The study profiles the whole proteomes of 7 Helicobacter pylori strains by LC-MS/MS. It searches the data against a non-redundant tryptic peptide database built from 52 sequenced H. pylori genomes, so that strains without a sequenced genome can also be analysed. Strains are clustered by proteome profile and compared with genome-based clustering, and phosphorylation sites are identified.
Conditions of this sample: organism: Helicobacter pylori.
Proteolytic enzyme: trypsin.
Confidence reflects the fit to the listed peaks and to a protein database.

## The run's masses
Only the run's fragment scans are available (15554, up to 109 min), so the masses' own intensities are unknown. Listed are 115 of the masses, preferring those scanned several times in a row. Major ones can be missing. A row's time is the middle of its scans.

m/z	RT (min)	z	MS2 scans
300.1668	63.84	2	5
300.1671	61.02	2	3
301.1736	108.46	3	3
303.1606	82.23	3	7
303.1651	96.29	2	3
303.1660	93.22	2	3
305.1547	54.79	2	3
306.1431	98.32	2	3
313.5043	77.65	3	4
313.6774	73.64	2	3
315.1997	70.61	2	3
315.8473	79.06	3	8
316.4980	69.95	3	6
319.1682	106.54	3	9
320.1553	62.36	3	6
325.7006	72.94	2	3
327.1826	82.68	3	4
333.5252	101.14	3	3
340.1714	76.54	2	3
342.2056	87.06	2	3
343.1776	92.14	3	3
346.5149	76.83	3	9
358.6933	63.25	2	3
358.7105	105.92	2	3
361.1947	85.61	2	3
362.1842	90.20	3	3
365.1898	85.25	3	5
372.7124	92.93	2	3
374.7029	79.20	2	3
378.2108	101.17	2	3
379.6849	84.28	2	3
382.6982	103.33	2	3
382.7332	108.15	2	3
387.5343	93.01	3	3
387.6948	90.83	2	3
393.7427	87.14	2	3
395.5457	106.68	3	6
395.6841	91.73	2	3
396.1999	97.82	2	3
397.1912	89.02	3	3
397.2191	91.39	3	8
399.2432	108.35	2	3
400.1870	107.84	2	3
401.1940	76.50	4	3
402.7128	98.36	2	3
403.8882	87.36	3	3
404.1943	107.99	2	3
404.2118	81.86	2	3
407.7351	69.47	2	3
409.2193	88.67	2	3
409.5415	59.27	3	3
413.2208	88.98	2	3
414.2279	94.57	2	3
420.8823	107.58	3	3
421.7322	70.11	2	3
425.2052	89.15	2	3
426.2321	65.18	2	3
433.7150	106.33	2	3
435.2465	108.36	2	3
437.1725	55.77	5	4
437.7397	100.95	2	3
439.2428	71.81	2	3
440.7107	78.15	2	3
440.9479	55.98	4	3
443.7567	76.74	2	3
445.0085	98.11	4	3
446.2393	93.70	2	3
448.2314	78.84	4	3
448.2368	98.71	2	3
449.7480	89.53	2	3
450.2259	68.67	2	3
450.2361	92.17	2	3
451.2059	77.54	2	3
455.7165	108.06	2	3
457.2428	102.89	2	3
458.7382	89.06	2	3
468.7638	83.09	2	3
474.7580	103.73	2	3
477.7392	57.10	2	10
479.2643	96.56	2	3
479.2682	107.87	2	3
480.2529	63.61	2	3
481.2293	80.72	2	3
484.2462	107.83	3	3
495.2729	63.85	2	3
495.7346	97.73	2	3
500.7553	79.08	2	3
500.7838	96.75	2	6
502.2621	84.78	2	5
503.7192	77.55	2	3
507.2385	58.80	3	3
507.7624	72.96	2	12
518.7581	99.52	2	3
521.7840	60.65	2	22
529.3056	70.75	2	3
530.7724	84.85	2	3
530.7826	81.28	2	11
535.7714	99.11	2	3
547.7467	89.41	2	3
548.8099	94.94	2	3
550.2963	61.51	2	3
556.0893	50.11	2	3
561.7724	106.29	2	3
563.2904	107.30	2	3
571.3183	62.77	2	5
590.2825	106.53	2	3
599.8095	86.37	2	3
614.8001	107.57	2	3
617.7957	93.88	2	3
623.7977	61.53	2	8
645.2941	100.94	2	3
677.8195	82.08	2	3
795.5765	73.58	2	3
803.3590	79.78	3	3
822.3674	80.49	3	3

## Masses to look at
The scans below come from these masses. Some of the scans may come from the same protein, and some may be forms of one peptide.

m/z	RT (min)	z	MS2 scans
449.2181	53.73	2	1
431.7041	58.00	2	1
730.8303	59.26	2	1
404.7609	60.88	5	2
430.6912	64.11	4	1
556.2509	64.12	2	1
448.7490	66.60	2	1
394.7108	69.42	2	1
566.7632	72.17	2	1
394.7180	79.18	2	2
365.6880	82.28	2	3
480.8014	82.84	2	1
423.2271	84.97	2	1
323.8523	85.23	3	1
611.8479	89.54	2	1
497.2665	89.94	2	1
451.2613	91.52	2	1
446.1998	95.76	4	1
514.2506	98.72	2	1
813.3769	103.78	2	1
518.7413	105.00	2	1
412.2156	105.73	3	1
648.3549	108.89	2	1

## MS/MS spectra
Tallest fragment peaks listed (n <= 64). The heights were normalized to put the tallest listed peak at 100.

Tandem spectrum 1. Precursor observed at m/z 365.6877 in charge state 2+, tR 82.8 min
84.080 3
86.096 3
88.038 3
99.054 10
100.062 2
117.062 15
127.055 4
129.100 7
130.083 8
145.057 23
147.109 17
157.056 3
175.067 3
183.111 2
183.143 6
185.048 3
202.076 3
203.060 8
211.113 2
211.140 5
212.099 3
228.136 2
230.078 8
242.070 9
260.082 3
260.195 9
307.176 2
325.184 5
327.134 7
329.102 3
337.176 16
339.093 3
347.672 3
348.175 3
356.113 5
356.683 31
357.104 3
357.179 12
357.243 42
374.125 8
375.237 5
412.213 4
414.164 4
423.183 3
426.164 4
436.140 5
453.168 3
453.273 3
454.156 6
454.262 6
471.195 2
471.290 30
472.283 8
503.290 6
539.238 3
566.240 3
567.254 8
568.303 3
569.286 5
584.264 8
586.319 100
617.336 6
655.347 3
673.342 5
What each peak is: 147.109 -> y1 +K | 260.195 -> y2 +L | 357.243 -> y3 +P | 471.290 -> y4 +N | 586.319 -> y5 +D | 673.342 -> y6 +S | 337.176 -> y6²⁺ | 145.057 -> b2 +GS | 260.082 -> b3 +D | 374.125 -> b4 +N | 471.195 -> b5 +P | 584.264 -> b6 +L | 129.100 -> y1-H2O | 130.083 -> y1-NH3 | 453.273 -> y4-H2O | 454.262 -> y4-NH3 | 568.303 -> y5-H2O | 569.286 -> y5-NH3 | 655.347 -> y6-H2O | 127.055 -> b2-H2O | 242.070 -> b3-H2O | 356.113 -> b4-H2O | 357.104 -> b4-NH3 | 453.168 -> b5-H2O | 454.156 -> b5-NH3 | 566.240 -> b6-H2O | 567.254 -> b6-NH3 | 117.062 -> a2 | 356.683 -> precursor-H2O²⁺ | 357.179 -> precursor-NH3²⁺ | 175.067 -> SD-CO internal | 183.143 -> PL-CO internal | 202.076 -> DN-CO internal | 203.060 -> SD internal | 211.140 -> PL internal | 212.099 -> NP internal | 230.078 -> DN internal | 325.184 -> NPL internal | 414.164 -> SDNP internal | 84.080 -> Imm-K-NH3 | 86.096 -> Imm-L/I | 88.038 -> Imm-D
Match: GSDNPLK - 99%
Source protein: Large ribosomal subunit protein uL11 (rplK, P66052)

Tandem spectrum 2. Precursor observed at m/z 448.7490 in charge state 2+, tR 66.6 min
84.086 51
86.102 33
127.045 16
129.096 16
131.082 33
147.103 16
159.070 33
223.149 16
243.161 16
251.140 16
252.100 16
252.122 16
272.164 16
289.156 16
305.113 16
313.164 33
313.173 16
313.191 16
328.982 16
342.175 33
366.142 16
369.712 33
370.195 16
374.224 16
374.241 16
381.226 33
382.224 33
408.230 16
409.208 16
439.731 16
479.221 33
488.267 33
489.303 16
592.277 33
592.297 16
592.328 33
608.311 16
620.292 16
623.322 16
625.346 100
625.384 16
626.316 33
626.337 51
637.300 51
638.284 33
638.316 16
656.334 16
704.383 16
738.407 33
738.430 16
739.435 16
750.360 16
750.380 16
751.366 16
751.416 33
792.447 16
What each peak is: 374.241 -> y3 +NIK | 488.267 -> y4 +N | 625.346 -> y5 +H | 313.173 -> y5²⁺ | 738.430 -> y6 +L | 369.712 -> y6²⁺ | 159.070 -> b2 +SA | 272.164 -> b3 +L | 409.208 -> b4 +H | 637.300 -> b6 +NN | 750.380 -> b7 +I | 243.161 -> y2-NH3 | 608.311 -> y5-NH3 | 792.447 -> y7-NH3 | 620.292 -> b6-NH3 | 131.082 -> a2 | 381.226 -> a4 | 439.731 -> precursor-H2O²⁺ | 342.175 -> NNI internal
Match: SALHNNIK - 99%
Source protein: tRNA dimethylallyltransferase (miaA, O25961)

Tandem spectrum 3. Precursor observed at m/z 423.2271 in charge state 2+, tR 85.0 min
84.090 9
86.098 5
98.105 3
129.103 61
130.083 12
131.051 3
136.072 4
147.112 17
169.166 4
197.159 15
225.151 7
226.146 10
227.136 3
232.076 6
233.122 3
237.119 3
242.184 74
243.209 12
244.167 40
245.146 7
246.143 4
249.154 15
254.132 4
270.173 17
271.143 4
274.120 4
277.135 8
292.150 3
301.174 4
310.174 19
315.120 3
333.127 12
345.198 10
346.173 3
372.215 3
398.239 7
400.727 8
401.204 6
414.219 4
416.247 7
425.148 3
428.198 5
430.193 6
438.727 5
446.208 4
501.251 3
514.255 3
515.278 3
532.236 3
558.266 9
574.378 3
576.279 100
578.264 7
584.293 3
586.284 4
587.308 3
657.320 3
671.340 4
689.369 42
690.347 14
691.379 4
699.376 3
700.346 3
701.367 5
What each peak is: 147.112 -> y1 +K | 244.167 -> y2 +P | 416.247 -> y4 +AT | 576.279 -> y5 +C[+57.0215] | 689.369 -> y6 +I | 345.198 -> y6²⁺ | 270.173 -> b2 +[+57.0215]-VI | 501.251 -> b4 +C[+57.0215]A | 699.376 -> b6 +TP | 130.083 -> y1-NH3 | 227.136 -> y2-NH3 | 398.239 -> y4-H2O | 558.266 -> y5-H2O | 671.340 -> y6-H2O | 584.293 -> b5-H2O | 129.103 -> a1 | 242.184 -> a2 | 414.219 -> precursor-H2O²⁺ | 232.076 -> C[+57.0215]A internal | 274.120 -> IC[+57.0215] internal | 333.127 -> C[+57.0215]AT internal | 446.208 -> IC[+57.0215]AT internal | 86.098 -> Imm-L/I
Match: [+57.0215]-VIC[+57.0215]ATPK - 85%
Source protein: Large ribosomal subunit protein bL36 (rpmJ, P56058)

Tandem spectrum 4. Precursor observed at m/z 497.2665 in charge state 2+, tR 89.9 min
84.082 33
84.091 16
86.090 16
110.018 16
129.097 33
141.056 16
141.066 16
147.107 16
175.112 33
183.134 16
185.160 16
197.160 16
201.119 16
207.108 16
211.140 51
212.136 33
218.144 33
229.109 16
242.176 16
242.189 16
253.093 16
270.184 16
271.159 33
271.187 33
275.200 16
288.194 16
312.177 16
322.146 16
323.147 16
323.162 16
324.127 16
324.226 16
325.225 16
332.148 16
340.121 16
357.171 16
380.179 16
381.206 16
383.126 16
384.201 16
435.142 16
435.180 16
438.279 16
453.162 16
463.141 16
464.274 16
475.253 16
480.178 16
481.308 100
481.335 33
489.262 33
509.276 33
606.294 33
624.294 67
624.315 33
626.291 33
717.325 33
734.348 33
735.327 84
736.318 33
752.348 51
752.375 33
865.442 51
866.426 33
What each peak is: 147.107 -> y1 +K | 218.144 -> y2 +A | 381.206 -> y3 +Y | 752.375 -> y7 | 201.119 -> y2-NH3 | 84.082 -> Imm-K-NH3
Match: QIASNVYAK - 70%
Source protein: Uncharacterized protein (EGM89_01915, A0AB74KP02), if the peptide is right

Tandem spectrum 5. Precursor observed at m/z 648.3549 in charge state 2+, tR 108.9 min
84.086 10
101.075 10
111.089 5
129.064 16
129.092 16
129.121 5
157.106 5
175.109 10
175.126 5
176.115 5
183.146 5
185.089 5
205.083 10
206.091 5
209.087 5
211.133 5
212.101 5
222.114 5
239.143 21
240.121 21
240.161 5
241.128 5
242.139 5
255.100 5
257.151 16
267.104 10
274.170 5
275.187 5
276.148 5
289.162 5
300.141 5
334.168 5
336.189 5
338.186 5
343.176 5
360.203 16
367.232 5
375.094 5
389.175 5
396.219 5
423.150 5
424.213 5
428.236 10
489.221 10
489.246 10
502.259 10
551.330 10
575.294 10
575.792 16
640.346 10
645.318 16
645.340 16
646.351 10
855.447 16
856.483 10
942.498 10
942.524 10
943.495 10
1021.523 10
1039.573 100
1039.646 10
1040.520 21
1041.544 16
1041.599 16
What each peak is: 175.126 -> y1 +R | 289.162 -> y2 +N | 360.203 -> y3 +A | 489.246 -> y4 +E | 645.340 -> y6 +GV | 855.447 -> y8 +PI | 428.236 -> y8²⁺ | 942.498 -> y9 +S | 1039.573 -> y10 +P | 257.151 -> b2 +KQ | 157.106 -> y1-H2O | 343.176 -> y3-NH3 | 1021.523 -> y10-H2O | 575.294 -> y11-H2O²⁺ | 575.792 -> y11-NH3²⁺ | 239.143 -> b2-H2O | 424.213 -> b4-NH3 | 185.089 -> PS internal | 367.232 -> PIGV internal | 646.351 -> y6 13C | 943.495 -> y9 13C
Match: KQPSPIGVEANR - 99%
Source protein: site-specific DNA-methyltransferase (adenine-specific) (B0X56_03985, A0ABD6QXG0)

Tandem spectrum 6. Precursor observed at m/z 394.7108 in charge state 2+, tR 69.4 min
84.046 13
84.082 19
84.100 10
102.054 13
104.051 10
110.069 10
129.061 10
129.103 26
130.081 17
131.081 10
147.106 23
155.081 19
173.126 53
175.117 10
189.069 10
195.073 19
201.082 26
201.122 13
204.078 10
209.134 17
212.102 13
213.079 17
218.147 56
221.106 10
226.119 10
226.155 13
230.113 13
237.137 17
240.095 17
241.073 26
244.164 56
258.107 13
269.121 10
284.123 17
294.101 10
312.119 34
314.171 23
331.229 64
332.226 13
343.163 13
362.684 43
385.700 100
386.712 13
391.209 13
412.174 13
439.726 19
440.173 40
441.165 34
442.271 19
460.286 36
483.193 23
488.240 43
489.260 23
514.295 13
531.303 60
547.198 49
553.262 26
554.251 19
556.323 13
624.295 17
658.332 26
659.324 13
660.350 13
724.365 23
What each peak is: 147.106 -> y1 +K | 218.147 -> y2 +A | 331.229 -> y3 +L | 531.303 -> y5 +AE | 660.350 -> y6 +E | 258.107 -> b2 +QE | 129.103 -> y1-H2O | 130.081 -> y1-NH3 | 201.122 -> y2-NH3 | 442.271 -> y4-H2O | 514.295 -> y5-NH3 | 240.095 -> b2-H2O | 241.073 -> b2-NH3 | 312.119 -> b3-NH3 | 440.173 -> b4-H2O | 441.165 -> b4-NH3 | 553.262 -> b5-H2O | 554.251 -> b5-NH3 | 624.295 -> b6-H2O | 230.113 -> a2 | 385.700 -> precursor-H2O²⁺ | 201.082 -> EA internal | 314.171 -> AEL internal | 84.046 -> Imm-E-H2O | 84.082 -> Imm-K-NH3 | 102.054 -> Imm-E | 332.226 -> y3 13C
Match: QEAELAK - 95%
Source protein: Cag pathogenicity island protein 3 (cag3, A0A2Z5VEI8)

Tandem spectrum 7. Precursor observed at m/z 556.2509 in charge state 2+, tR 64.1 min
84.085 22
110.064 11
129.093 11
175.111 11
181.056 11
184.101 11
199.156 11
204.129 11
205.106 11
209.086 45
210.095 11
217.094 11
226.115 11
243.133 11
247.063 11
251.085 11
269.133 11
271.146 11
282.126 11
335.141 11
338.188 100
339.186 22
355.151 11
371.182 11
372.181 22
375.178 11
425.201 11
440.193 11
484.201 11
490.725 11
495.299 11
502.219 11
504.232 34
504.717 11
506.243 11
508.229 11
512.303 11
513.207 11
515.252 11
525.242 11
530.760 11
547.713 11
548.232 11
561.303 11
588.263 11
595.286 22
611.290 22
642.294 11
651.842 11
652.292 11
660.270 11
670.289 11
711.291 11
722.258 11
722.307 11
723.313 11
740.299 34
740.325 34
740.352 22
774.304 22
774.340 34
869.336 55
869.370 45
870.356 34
What each peak is: 338.188 -> y2 +YR | 611.290 -> y5 +SAD | 740.325 -> y6 +E | 869.370 -> y7 +E | 372.181 -> b3 +NKE | 588.263 -> b5 +ES | 774.340 -> b7 +AD | 506.243 -> y4-H2O | 722.307 -> y6-H2O | 723.313 -> y6-NH3 | 490.725 -> y8-NH3²⁺ | 226.115 -> b2-NH3 | 355.151 -> b3-NH3 | 484.201 -> b4-NH3 | 642.294 -> b6-NH3 | 339.186 -> y2 13C
Match: NKEESADYR - 99%
Source protein: Aspartyl/glutamyl-tRNA(Asn/Gln) amidotransferase subunit B (gatB, O25372)

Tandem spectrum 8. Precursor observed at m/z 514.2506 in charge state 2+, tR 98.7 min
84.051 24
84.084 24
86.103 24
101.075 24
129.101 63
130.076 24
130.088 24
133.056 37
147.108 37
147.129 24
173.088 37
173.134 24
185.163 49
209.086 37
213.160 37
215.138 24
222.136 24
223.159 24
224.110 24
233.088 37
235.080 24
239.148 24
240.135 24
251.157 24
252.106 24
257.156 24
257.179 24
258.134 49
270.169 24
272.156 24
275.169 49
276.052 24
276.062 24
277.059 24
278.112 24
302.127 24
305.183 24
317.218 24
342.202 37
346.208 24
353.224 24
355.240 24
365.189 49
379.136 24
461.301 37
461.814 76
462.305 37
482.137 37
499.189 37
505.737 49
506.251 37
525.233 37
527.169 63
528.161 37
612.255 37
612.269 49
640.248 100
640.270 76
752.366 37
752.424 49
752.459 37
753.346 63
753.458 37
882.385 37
What each peak is: 147.108 -> y1 +K | 275.169 -> y2 +Q | 752.424 -> y6 | 276.062 -> b2 +DC[+57.0215] | 527.169 -> b4 +NH | 640.248 -> b5 +L | 753.346 -> b6 +L | 129.101 -> y1-H2O | 130.088 -> y1-NH3 | 257.156 -> y2-H2O | 258.134 -> y2-NH3 | 612.255 -> a5 | 505.737 -> precursor-NH3²⁺ | 365.189 -> NHL internal
Match: DC[+57.0215]NHLLQK - 99%
Source protein: Pimelyl-ACP methyl ester esterase BioV (bioV, A0ABD7CBM5)

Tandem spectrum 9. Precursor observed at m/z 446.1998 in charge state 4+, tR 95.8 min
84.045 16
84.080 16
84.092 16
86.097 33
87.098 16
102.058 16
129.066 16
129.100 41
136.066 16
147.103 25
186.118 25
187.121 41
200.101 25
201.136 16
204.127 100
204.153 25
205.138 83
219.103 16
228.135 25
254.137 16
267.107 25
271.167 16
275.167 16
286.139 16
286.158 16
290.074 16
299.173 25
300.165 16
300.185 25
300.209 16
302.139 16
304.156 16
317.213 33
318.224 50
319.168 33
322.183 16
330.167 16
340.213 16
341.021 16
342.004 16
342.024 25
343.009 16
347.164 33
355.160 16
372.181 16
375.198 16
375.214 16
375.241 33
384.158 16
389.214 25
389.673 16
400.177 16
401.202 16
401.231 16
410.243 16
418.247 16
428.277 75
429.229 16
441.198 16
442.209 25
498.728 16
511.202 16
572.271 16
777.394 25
What each peak is: 275.167 -> y2 +QK | 389.214 -> y3 +N | 286.158 -> b2 +RE | 129.100 -> y1-H2O | 372.181 -> y3-NH3 | 300.165 -> y5-H2O²⁺ | 84.045 -> Imm-E-H2O | 84.080 -> Imm-K-NH3 | 102.058 -> Imm-E
Match: RENQDYQAC[+57.0215]EVNQK - 60%
Source protein: Uncharacterized protein (EGM89_03280, A0AB74KMA1), if the peptide is right

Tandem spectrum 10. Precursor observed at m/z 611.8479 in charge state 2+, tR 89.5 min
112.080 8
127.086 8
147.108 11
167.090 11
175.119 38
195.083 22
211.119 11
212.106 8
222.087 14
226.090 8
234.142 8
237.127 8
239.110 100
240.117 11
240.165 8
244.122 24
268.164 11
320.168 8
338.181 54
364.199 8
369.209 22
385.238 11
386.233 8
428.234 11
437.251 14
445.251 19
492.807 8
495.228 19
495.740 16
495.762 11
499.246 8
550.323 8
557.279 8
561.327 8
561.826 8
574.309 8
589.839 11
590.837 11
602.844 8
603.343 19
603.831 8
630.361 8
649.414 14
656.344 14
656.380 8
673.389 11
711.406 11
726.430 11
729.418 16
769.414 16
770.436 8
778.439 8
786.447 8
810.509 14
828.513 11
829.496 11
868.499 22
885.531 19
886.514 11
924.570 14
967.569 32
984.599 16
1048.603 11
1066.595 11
What each peak is: 175.119 -> y1 +R | 445.251 -> y3 +NR | 574.309 -> y4 +E | 673.389 -> y5 +V | 786.447 -> y6 +L | 885.531 -> y7 +V | 984.599 -> y8 +V | 492.807 -> y8²⁺ | 561.327 -> y9²⁺ +H | 239.110 -> b2 +TH | 338.181 -> b3 +V | 437.251 -> b4 +V | 550.323 -> b5 +L | 649.414 -> b6 +V | 778.439 -> b7 +E | 1048.603 -> b9 +NR | 428.234 -> y3-NH3 | 557.279 -> y4-NH3 | 656.344 -> y5-NH3 | 769.414 -> y6-NH3 | 868.499 -> y7-NH3 | 967.569 -> y8-NH3 | 320.168 -> b3-H2O | 211.119 -> a2 | 602.844 -> precursor-H2O²⁺ | 603.343 -> precursor-NH3²⁺ | 240.117 -> b2 13C | 561.826 -> y9²⁺ 13C
Match: THVVLVENRR - 99%
Source protein: tRNA-2-methylthio-N(6)-dimethylallyladenosine synthase (miaB, P56131)

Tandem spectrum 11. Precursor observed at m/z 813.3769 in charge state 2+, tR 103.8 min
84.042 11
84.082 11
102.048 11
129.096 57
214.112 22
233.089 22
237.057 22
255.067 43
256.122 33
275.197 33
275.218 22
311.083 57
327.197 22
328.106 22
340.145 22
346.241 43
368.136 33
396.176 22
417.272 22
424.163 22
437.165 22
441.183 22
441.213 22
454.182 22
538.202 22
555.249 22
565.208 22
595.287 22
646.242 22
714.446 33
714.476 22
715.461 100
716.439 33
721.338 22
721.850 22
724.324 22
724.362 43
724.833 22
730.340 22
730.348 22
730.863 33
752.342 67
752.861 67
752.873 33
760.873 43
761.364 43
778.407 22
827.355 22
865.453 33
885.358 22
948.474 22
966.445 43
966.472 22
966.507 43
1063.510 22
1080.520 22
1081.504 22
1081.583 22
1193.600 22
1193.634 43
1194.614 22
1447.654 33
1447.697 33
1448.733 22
What each peak is: 275.218 -> y2 +KK | 346.241 -> y3 +A | 417.272 -> y4 +A | 778.407 -> y7 +TME | 865.453 -> y8 +S | 966.507 -> y9 +T | 1080.520 -> y10 +N | 1193.634 -> y11 +L | 761.364 -> y7-NH3 | 948.474 -> y9-H2O | 1063.510 -> y10-NH3 | 84.042 -> Imm-E-H2O | 84.082 -> Imm-K-NH3
Match: [+57.0215]-MEDLNTSTMEAAKK - 60% / MED[+57.0215]LNTSTMEAAKK - 5% / ME[+57.0215]DLNTSTMEAAKK - 5%
The site of the modification is ambiguous.
Source protein: Large ribosomal subunit protein uL11 (rplK, P66052), if the peptide is right

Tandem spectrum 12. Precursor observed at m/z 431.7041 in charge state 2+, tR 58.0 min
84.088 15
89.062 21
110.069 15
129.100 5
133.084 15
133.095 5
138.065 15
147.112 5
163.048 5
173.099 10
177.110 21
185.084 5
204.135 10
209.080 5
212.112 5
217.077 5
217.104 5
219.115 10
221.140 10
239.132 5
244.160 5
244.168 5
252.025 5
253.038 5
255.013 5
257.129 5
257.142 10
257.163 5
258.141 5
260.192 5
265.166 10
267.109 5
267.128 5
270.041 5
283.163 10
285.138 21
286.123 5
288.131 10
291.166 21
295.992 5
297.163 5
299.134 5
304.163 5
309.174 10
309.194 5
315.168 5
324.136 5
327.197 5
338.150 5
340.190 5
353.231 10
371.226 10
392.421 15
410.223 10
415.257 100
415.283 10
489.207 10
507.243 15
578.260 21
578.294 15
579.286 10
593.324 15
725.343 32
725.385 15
What each peak is: 147.112 -> y1 +K | 204.135 -> y2 +G | 291.166 -> y3 +S | 507.243 -> y5 +SE | 578.294 -> y6 +A | 725.343 -> y7 +F | 285.138 -> b2 +HF | 129.100 -> y1-H2O | 267.128 -> b2-H2O | 338.150 -> b3-H2O | 257.142 -> a2 | 110.069 -> Imm-H
Match: HFASESGK - 99%
Source protein: site-specific DNA-methyltransferase (adenine-specific) (HGK51_07420, A0ABD7CEG4)

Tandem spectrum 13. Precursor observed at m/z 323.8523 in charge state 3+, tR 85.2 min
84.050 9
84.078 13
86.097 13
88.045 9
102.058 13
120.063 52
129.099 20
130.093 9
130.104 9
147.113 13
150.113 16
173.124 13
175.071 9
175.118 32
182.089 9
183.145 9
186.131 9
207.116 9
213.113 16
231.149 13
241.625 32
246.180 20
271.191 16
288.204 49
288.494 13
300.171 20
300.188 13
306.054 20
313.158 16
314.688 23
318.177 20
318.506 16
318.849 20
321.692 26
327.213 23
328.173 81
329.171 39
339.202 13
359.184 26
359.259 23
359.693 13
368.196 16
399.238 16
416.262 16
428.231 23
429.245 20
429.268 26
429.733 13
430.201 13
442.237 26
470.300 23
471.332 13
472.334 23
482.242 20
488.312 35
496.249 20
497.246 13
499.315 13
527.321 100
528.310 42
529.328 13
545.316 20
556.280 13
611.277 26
What each peak is: 147.113 -> y1 +K | 246.180 -> y2 +V | 359.259 -> y3 +L | 488.312 -> y4 +E | 545.316 -> y5 +G | 321.692 -> y6²⁺ +P | 328.173 -> b2 +[+57.0215]-RN | 213.113 -> b3²⁺ +P | 482.242 -> b4 +G | 241.625 -> b4²⁺ | 611.277 -> b5 +E | 129.099 -> y1-H2O | 470.300 -> y4-H2O | 527.321 -> y5-H2O | 528.310 -> y5-NH3 | 186.131 -> a1 | 300.171 -> a2 | 318.177 -> precursor-NH3³⁺ | 84.078 -> Imm-K-NH3 | 86.097 -> Imm-L/I | 318.506 -> precursor-NH3³⁺ 13C | 329.171 -> b2 13C
Match: [+57.0215]-RNPGELVK - 70%
Source protein: tRNA-2-methylthio-N(6)-dimethylallyladenosine synthase (miaB, P56131), if the peptide is right

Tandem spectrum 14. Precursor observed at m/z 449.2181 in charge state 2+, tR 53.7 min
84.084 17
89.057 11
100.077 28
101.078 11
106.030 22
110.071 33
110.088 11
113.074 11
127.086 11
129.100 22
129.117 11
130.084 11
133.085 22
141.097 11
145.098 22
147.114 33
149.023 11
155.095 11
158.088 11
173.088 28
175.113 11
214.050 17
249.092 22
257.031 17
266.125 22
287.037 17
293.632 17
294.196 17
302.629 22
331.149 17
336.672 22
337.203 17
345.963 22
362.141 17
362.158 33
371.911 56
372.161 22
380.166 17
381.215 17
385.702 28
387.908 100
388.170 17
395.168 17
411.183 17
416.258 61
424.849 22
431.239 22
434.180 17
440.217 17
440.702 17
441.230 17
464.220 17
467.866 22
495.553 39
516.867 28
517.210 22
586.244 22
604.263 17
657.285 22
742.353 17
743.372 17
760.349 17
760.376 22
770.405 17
What each peak is: 147.114 -> y1 +K | 381.215 -> y3 +SF | 760.376 -> y6 +QNH | 266.125 -> b2 +HQ | 380.166 -> b3 +N | 604.263 -> b5 +HS | 302.629 -> b5²⁺ | 129.100 -> y1-H2O | 130.084 -> y1-NH3 | 742.353 -> y6-H2O | 249.092 -> b2-NH3 | 362.158 -> b3-H2O | 586.244 -> b5-H2O | 293.632 -> b5-H2O²⁺ | 440.217 -> precursor-H2O²⁺ | 440.702 -> precursor-NH3²⁺ | 372.161 -> HSF internal | 110.071 -> Imm-H
Match: HQNHSFK - 99%
Source protein: Ribosomal protein uS12 methylthiotransferase RimO (rimO, A0A4Y4WVT5)

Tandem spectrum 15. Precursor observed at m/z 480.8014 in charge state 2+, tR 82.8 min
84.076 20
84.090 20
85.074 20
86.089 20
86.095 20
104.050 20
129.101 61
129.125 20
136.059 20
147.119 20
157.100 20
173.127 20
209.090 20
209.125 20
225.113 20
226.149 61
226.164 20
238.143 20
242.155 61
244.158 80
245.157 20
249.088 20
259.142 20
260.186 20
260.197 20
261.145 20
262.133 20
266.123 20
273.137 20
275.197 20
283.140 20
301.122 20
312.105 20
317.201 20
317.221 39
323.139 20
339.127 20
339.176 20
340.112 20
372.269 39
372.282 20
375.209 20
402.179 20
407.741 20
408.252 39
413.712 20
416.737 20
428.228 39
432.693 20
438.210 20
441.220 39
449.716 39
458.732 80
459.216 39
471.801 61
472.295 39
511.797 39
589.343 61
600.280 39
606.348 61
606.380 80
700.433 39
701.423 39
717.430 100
What each peak is: 147.119 -> y1 +K | 244.158 -> y2 +P | 372.269 -> y3 +K | 375.209 -> b3 +RFA | 589.343 -> b5 +TL | 717.430 -> b6 +K | 407.741 -> b7²⁺ +P | 129.101 -> y1-H2O | 226.149 -> y2-H2O | 459.216 -> b4-NH3 | 700.433 -> b6-NH3 | 471.801 -> precursor-H2O²⁺ | 472.295 -> precursor-NH3²⁺ | 86.095 -> Imm-L/I | 245.157 -> y2 13C
Match: RFATLKPK - 98%
Source protein: KpsF/GutQ family sugar-phosphate isomerase (HG562_07070, A0AAE7PK64)

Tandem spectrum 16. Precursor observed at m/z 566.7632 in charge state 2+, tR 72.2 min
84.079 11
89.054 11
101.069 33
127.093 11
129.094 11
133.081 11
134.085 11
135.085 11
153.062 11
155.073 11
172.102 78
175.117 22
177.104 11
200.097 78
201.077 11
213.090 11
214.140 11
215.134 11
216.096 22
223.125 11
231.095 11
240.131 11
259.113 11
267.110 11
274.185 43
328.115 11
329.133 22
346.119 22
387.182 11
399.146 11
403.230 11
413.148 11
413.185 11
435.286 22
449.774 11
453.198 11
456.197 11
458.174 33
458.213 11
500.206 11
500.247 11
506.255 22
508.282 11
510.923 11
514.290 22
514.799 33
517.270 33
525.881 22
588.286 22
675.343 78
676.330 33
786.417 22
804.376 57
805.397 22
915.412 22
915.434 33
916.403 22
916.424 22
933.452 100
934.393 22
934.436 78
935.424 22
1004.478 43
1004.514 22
What each peak is: 175.117 -> y1 +R | 274.185 -> y2 +V | 403.230 -> y3 +E | 517.270 -> y4 +N | 588.286 -> y5 +A | 675.343 -> y6 +S | 804.376 -> y7 +E | 933.452 -> y8 +E | 1004.478 -> y9 +A | 200.097 -> b2 +[+57.0215]-AA | 329.133 -> b3 +E | 458.174 -> b4 +E | 500.247 -> y4-NH3 | 915.412 -> y8-H2O | 916.403 -> y8-NH3 | 458.213 -> y8-H2O²⁺ | 101.069 -> a1 | 172.102 -> a2 | 328.115 -> EES-H2O internal | 346.119 -> EES internal | 916.424 -> y8-H2O 13C
Match: [+57.0215]-AAEESANEVR - 85%
Source protein: Cell division protein FtsZ (ftsZ, A0A1Q2RL55)

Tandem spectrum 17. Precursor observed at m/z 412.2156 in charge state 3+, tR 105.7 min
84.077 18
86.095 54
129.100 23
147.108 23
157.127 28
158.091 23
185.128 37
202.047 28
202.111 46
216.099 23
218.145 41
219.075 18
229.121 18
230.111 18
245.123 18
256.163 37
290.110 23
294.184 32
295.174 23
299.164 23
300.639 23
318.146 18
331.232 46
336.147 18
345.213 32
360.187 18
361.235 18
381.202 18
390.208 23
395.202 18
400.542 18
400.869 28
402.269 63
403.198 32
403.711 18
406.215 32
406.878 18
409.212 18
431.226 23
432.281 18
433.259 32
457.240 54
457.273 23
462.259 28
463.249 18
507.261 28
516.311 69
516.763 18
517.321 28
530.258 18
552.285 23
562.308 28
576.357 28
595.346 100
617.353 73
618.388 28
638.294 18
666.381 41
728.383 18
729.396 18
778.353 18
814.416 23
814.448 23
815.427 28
What each peak is: 218.145 -> y2 +AK | 331.232 -> y3 +L | 402.269 -> y4 +A | 516.311 -> y5 +N | 617.353 -> y6 +T | 185.128 -> b2 +IA | 403.198 -> b4 +SM | 129.100 -> y1-H2O | 728.383 -> y7-NH3 | 814.448 -> y8-H2O | 815.427 -> y8-NH3 | 516.763 -> y10-H2O²⁺ | 552.285 -> y11-H2O²⁺ | 406.215 -> precursor-H2O³⁺ | 256.163 -> ALA internal | 290.110 -> ASM internal | 299.164 -> NAL internal | 86.095 -> Imm-L/I | 517.321 -> y5 13C
Match: IASMSQTNALAK - 99%
Source protein: a variant or close relative of Aconitate hydratase B (acnB, P56418)

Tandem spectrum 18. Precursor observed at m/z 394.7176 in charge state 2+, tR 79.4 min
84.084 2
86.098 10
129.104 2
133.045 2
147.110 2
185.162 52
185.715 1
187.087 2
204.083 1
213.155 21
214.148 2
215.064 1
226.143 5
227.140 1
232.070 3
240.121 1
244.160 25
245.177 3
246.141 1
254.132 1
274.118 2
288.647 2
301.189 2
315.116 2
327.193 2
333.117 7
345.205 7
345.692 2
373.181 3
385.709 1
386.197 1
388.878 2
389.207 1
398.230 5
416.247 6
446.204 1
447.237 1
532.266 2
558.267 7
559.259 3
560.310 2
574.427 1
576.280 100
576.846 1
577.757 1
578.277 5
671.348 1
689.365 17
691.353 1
Relative to scan 3, the neutral mass is about 57.02 Da lighter. The peaks in common include scan 3's y1, y2, y4, y5 and y6. Shifted by that mass: that scan's b2 to 213.155.
What each peak is: 147.110 -> y1 +K | 244.160 -> y2 +P | 345.205 -> y3 +T | 416.247 -> y4 +A | 576.280 -> y5 +C[+57.0215] | 288.647 -> y5²⁺ | 689.365 -> y6 +I | 213.155 -> b2 +VI | 373.181 -> b3 +C[+57.0215] | 227.140 -> y2-NH3 | 327.193 -> y3-H2O | 398.230 -> y4-H2O | 558.267 -> y5-H2O | 559.259 -> y5-NH3 | 671.348 -> y6-H2O | 185.162 -> a2 | 385.709 -> precursor-H2O²⁺ | 386.197 -> precursor-NH3²⁺ | 232.070 -> C[+57.0215]A internal | 274.118 -> IC[+57.0215] internal | 333.117 -> C[+57.0215]AT internal | 446.204 -> IC[+57.0215]AT internal | 86.098 -> Imm-L/I
Match: VIC[+57.0215]ATPK - 99%
Source protein: Large ribosomal subunit protein bL36 (rpmJ, P56058)

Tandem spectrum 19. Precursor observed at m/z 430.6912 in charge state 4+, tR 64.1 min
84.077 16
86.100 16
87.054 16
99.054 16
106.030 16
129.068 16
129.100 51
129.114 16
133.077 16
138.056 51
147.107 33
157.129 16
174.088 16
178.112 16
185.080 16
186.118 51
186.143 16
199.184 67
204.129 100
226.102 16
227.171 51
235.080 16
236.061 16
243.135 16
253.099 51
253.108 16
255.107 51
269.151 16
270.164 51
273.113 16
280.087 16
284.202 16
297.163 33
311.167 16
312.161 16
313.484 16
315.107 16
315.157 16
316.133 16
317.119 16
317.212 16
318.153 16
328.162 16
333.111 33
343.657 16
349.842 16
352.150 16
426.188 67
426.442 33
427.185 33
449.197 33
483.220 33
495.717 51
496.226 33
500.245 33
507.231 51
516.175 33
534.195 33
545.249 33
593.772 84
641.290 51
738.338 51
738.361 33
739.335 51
What each peak is: 147.107 -> y1 +K | 204.129 -> y2 +G | 641.290 -> y7 | 738.361 -> y8 +P | 495.717 -> y10²⁺ +DH | 545.249 -> y11²⁺ +V | 593.772 -> y12²⁺ +P | 483.220 -> y14³⁺ +M[+15.9949]N | 273.113 -> b3 +[+57.0215]-GSA | 534.195 -> b5 +M[+15.9949]N | 129.100 -> y1-H2O | 186.118 -> y2-H2O | 315.157 -> y3-H2O | 255.107 -> b3-H2O | 516.175 -> b5-H2O | 87.054 -> a1 | 174.088 -> a2 | 426.188 -> precursor-H2O⁴⁺ | 426.442 -> precursor-NH3⁴⁺ | 311.167 -> NPV internal | 352.150 -> VDH internal | 84.077 -> Imm-K-NH3 | 496.226 -> y10²⁺ 13C
Match: [+57.0215]-GSAM[+15.9949]NPVDHPHGGGEGK - 35%
Source protein: Large ribosomal subunit protein uL2 (rplB, P56030), if the peptide is right

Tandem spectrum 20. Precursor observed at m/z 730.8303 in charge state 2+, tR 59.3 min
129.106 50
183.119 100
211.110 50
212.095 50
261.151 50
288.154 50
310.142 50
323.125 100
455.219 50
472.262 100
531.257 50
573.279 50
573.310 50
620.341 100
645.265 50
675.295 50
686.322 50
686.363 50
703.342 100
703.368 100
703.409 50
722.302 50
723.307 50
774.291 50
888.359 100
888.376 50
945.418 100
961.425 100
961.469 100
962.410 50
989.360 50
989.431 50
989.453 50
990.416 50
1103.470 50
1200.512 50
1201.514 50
What each peak is: 261.151 -> y2 +NK | 472.262 -> y4 +PN | 573.310 -> y5 +T | 288.154 -> b2 +RM | 645.265 -> b5 +NEN | 774.291 -> b6 +E | 888.359 -> b7 +N | 989.431 -> b8 +T | 1200.512 -> b10 +PN | 129.106 -> y1-H2O | 455.219 -> y4-NH3 | 961.425 -> a8 | 722.302 -> precursor-NH3²⁺ | 1201.514 -> b10 13C
Match: RMNENENTPNNK - 99%
Source protein: DUF1523 domain-containing protein (C2R72_00290, A0A2T6VYL2)

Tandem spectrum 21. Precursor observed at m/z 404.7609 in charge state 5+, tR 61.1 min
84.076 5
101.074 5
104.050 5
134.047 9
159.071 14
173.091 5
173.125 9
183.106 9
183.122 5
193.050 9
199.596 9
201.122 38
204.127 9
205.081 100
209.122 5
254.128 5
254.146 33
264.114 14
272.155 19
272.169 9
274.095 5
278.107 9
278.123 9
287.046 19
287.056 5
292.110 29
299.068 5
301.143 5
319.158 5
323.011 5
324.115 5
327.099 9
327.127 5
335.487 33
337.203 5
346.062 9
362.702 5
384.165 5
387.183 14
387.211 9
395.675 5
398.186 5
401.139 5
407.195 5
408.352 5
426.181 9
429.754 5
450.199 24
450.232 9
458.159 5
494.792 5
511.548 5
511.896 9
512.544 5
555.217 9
What each peak is: nothing assigned
Match: no peptide assigned

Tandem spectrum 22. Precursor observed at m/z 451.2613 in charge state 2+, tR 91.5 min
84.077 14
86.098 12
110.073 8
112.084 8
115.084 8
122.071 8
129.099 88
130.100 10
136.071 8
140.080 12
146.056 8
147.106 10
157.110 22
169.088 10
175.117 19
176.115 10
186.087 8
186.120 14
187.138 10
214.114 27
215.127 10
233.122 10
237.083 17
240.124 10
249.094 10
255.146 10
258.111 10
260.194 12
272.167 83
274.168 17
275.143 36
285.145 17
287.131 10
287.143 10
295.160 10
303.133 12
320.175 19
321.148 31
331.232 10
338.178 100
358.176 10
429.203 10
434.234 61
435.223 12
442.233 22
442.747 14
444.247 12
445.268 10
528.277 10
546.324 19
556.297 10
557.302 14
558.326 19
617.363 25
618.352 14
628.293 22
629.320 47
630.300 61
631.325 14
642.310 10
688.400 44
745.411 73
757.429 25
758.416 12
What each peak is: 147.106 -> y1 +K | 260.194 -> y2 +L | 331.232 -> y3 +A | 445.268 -> y4 +N | 546.324 -> y5 +T | 617.363 -> y6 +A | 688.400 -> y7 +A | 745.411 -> y8 +G | 214.114 -> b2 +[+57.0215]-VG | 285.145 -> b3 +A | 642.310 -> b7 | 338.178 -> b4-H2O | 129.099 -> a1 | 186.120 -> a2 | 442.233 -> precursor-H2O²⁺ | 442.747 -> precursor-NH3²⁺ | 287.131 -> ATN internal | 84.077 -> Imm-K-NH3 | 86.098 -> Imm-L/I | 130.100 -> a1 13C
Match: [+57.0215]-VGAATNALK - 85%
Source protein: Aspartate-semialdehyde dehydrogenase (asd, Q9ZK28)

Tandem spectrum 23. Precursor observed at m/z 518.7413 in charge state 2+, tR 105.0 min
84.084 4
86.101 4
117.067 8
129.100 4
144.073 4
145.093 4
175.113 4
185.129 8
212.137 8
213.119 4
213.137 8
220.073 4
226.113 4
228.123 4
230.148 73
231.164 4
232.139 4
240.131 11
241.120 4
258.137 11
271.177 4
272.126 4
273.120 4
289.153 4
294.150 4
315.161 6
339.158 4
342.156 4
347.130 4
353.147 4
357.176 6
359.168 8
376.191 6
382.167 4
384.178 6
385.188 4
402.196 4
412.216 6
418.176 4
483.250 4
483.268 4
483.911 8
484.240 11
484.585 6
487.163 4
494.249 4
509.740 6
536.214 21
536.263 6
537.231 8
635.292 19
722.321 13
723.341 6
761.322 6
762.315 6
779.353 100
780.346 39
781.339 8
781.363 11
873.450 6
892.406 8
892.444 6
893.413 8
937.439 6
What each peak is: 175.113 -> y1 +R | 232.139 -> y2 +G | 289.153 -> y3 +G | 376.191 -> y4 +S | 536.214 -> y5 +C[+57.0215] | 635.292 -> y6 +V | 722.321 -> y7 +S | 779.353 -> y8 +G | 892.444 -> y9 +L | 258.137 -> b2 +[+57.0215]-SL | 315.161 -> b3 +G | 402.196 -> b4 +S | 272.126 -> y3-NH3 | 359.168 -> y4-NH3 | 353.147 -> y7-NH3²⁺ | 761.322 -> y8-H2O | 762.315 -> y8-NH3 | 240.131 -> b2-H2O | 384.178 -> b4-H2O | 483.250 -> b5-H2O | 117.067 -> a1 | 230.148 -> a2 | 509.740 -> precursor-H2O²⁺ | 347.130 -> SVC[+57.0215] internal | 780.346 -> y8 13C | 781.339 -> y8 13C2
Match: [+57.0215]-SLGSVC[+57.0215]SGGR - 85%
Source protein: Histidine--tRNA ligase (hisS, P56455)

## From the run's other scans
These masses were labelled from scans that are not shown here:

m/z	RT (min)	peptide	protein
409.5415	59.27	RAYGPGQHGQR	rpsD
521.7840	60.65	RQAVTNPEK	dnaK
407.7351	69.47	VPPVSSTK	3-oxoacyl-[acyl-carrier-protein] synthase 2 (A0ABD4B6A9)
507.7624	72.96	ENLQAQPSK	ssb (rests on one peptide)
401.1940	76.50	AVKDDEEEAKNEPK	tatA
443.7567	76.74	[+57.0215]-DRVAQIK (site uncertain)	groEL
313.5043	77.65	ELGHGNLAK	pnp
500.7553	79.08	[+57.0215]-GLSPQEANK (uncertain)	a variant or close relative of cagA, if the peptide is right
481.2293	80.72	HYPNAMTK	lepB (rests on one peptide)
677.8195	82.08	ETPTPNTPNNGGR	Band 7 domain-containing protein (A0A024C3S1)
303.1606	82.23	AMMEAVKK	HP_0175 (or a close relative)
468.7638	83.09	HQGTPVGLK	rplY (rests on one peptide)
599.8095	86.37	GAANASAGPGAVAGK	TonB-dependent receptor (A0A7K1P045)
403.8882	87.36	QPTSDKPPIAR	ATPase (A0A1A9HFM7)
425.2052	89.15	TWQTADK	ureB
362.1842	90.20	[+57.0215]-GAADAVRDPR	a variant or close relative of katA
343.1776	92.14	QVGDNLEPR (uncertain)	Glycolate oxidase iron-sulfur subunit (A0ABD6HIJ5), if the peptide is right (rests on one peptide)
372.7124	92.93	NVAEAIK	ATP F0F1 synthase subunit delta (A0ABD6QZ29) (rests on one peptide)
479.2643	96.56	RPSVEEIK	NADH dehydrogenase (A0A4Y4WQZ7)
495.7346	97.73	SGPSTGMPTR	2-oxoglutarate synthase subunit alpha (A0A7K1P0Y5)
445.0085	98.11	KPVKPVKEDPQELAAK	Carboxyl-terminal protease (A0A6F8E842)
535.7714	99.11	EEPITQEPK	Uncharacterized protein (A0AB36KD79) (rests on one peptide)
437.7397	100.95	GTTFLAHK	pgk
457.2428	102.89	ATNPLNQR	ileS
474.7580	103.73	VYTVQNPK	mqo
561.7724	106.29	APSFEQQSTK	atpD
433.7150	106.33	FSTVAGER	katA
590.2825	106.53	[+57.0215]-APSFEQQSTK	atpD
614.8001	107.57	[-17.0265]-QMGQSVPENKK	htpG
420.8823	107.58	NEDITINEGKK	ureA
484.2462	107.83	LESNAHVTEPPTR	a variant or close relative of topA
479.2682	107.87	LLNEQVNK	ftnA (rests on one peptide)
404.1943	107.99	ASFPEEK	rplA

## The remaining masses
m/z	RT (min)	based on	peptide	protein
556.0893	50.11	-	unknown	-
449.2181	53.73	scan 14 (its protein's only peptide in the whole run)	HQNHSFK	rimO (rests on one peptide)
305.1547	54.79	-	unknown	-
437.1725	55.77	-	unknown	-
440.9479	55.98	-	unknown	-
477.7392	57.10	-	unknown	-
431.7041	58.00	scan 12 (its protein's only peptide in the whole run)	HFASESGK	site-specific DNA-methyltransferase (adenine-specific) (A0ABD7CEG4) (rests on one peptide)
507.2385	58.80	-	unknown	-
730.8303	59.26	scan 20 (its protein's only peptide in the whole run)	RMNENENTPNNK	DUF1523 domain-containing protein (A0A2T6VYL2) (rests on one peptide)
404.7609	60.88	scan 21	unknown	-
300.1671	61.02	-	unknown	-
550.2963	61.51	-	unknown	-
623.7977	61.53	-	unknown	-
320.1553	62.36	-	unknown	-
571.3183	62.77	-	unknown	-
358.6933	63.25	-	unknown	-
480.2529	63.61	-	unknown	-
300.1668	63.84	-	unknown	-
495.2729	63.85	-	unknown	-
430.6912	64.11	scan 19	[+57.0215]-GSAM[+15.9949]NPVDHPHGGGEGK (only a guess)	rplB, if the peptide is right
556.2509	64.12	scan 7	NKEESADYR	gatB
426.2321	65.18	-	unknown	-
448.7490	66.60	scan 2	SALHNNIK	miaA
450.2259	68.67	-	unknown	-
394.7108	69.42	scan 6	QEAELAK	cag3
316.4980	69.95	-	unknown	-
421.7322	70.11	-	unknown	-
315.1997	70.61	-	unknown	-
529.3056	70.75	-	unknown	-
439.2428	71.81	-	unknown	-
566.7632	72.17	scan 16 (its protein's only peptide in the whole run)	[+57.0215]-AAEESANEVR	ftsZ (rests on one peptide)
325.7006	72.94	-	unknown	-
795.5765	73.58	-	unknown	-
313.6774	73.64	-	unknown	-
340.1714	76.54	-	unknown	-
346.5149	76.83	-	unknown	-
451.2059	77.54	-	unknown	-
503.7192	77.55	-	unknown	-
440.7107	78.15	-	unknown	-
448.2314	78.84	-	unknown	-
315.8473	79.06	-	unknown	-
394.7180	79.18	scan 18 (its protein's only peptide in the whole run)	VIC[+57.0215]ATPK	rpmJ (rests on one peptide)
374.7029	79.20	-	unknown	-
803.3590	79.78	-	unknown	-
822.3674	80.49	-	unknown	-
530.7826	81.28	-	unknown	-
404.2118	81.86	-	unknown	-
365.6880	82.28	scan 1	GSDNPLK	rplK
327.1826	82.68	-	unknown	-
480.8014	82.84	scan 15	RFATLKPK	KpsF/GutQ family sugar-phosphate isomerase (A0AAE7PK64)
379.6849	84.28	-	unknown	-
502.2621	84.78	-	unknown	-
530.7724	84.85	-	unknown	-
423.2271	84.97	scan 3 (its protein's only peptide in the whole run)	[+57.0215]-VIC[+57.0215]ATPK	rpmJ (rests on one peptide)
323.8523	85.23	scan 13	[+57.0215]-RNPGELVK (uncertain)	miaB, if the peptide is right
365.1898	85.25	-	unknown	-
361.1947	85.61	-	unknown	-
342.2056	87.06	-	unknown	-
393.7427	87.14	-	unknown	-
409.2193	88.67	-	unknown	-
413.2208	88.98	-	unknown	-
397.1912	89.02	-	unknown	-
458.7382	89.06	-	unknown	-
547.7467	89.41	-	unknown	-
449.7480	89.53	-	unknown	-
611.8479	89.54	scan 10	THVVLVENRR	miaB
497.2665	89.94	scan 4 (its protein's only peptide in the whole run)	QIASNVYAK (uncertain)	Uncharacterized protein (A0AB74KP02), if the peptide is right (rests on one peptide)
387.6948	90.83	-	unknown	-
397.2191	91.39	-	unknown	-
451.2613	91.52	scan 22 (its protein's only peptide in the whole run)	[+57.0215]-VGAATNALK	asd (rests on one peptide)
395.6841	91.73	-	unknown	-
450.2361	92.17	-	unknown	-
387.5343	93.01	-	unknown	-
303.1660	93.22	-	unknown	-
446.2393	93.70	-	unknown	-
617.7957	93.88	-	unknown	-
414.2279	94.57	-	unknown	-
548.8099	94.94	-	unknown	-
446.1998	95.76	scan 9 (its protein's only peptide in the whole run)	RENQDYQAC[+57.0215]EVNQK (uncertain)	Uncharacterized protein (A0AB74KMA1), if the peptide is right (rests on one peptide)
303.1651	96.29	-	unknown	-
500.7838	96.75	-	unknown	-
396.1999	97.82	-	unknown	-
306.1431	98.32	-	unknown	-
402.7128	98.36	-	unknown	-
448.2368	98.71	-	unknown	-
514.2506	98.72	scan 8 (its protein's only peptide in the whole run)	DC[+57.0215]NHLLQK	bioV (rests on one peptide)
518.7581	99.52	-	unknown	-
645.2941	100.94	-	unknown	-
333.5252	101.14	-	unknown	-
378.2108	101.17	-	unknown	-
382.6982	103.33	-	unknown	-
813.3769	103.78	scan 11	[+57.0215]-MEDLNTSTMEAAKK (uncertain)	rplK, if the peptide is right
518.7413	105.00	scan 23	[+57.0215]-SLGSVC[+57.0215]SGGR	hisS
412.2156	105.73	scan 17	IASMSQTNALAK	a variant or close relative of acnB
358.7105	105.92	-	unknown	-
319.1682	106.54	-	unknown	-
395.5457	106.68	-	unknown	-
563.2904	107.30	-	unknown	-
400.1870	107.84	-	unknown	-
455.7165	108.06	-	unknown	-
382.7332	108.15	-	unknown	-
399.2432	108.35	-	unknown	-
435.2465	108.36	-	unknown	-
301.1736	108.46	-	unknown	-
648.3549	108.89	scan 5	KQPSPIGVEANR	site-specific DNA-methyltransferase (adenine-specific) (A0ABD6QXG0)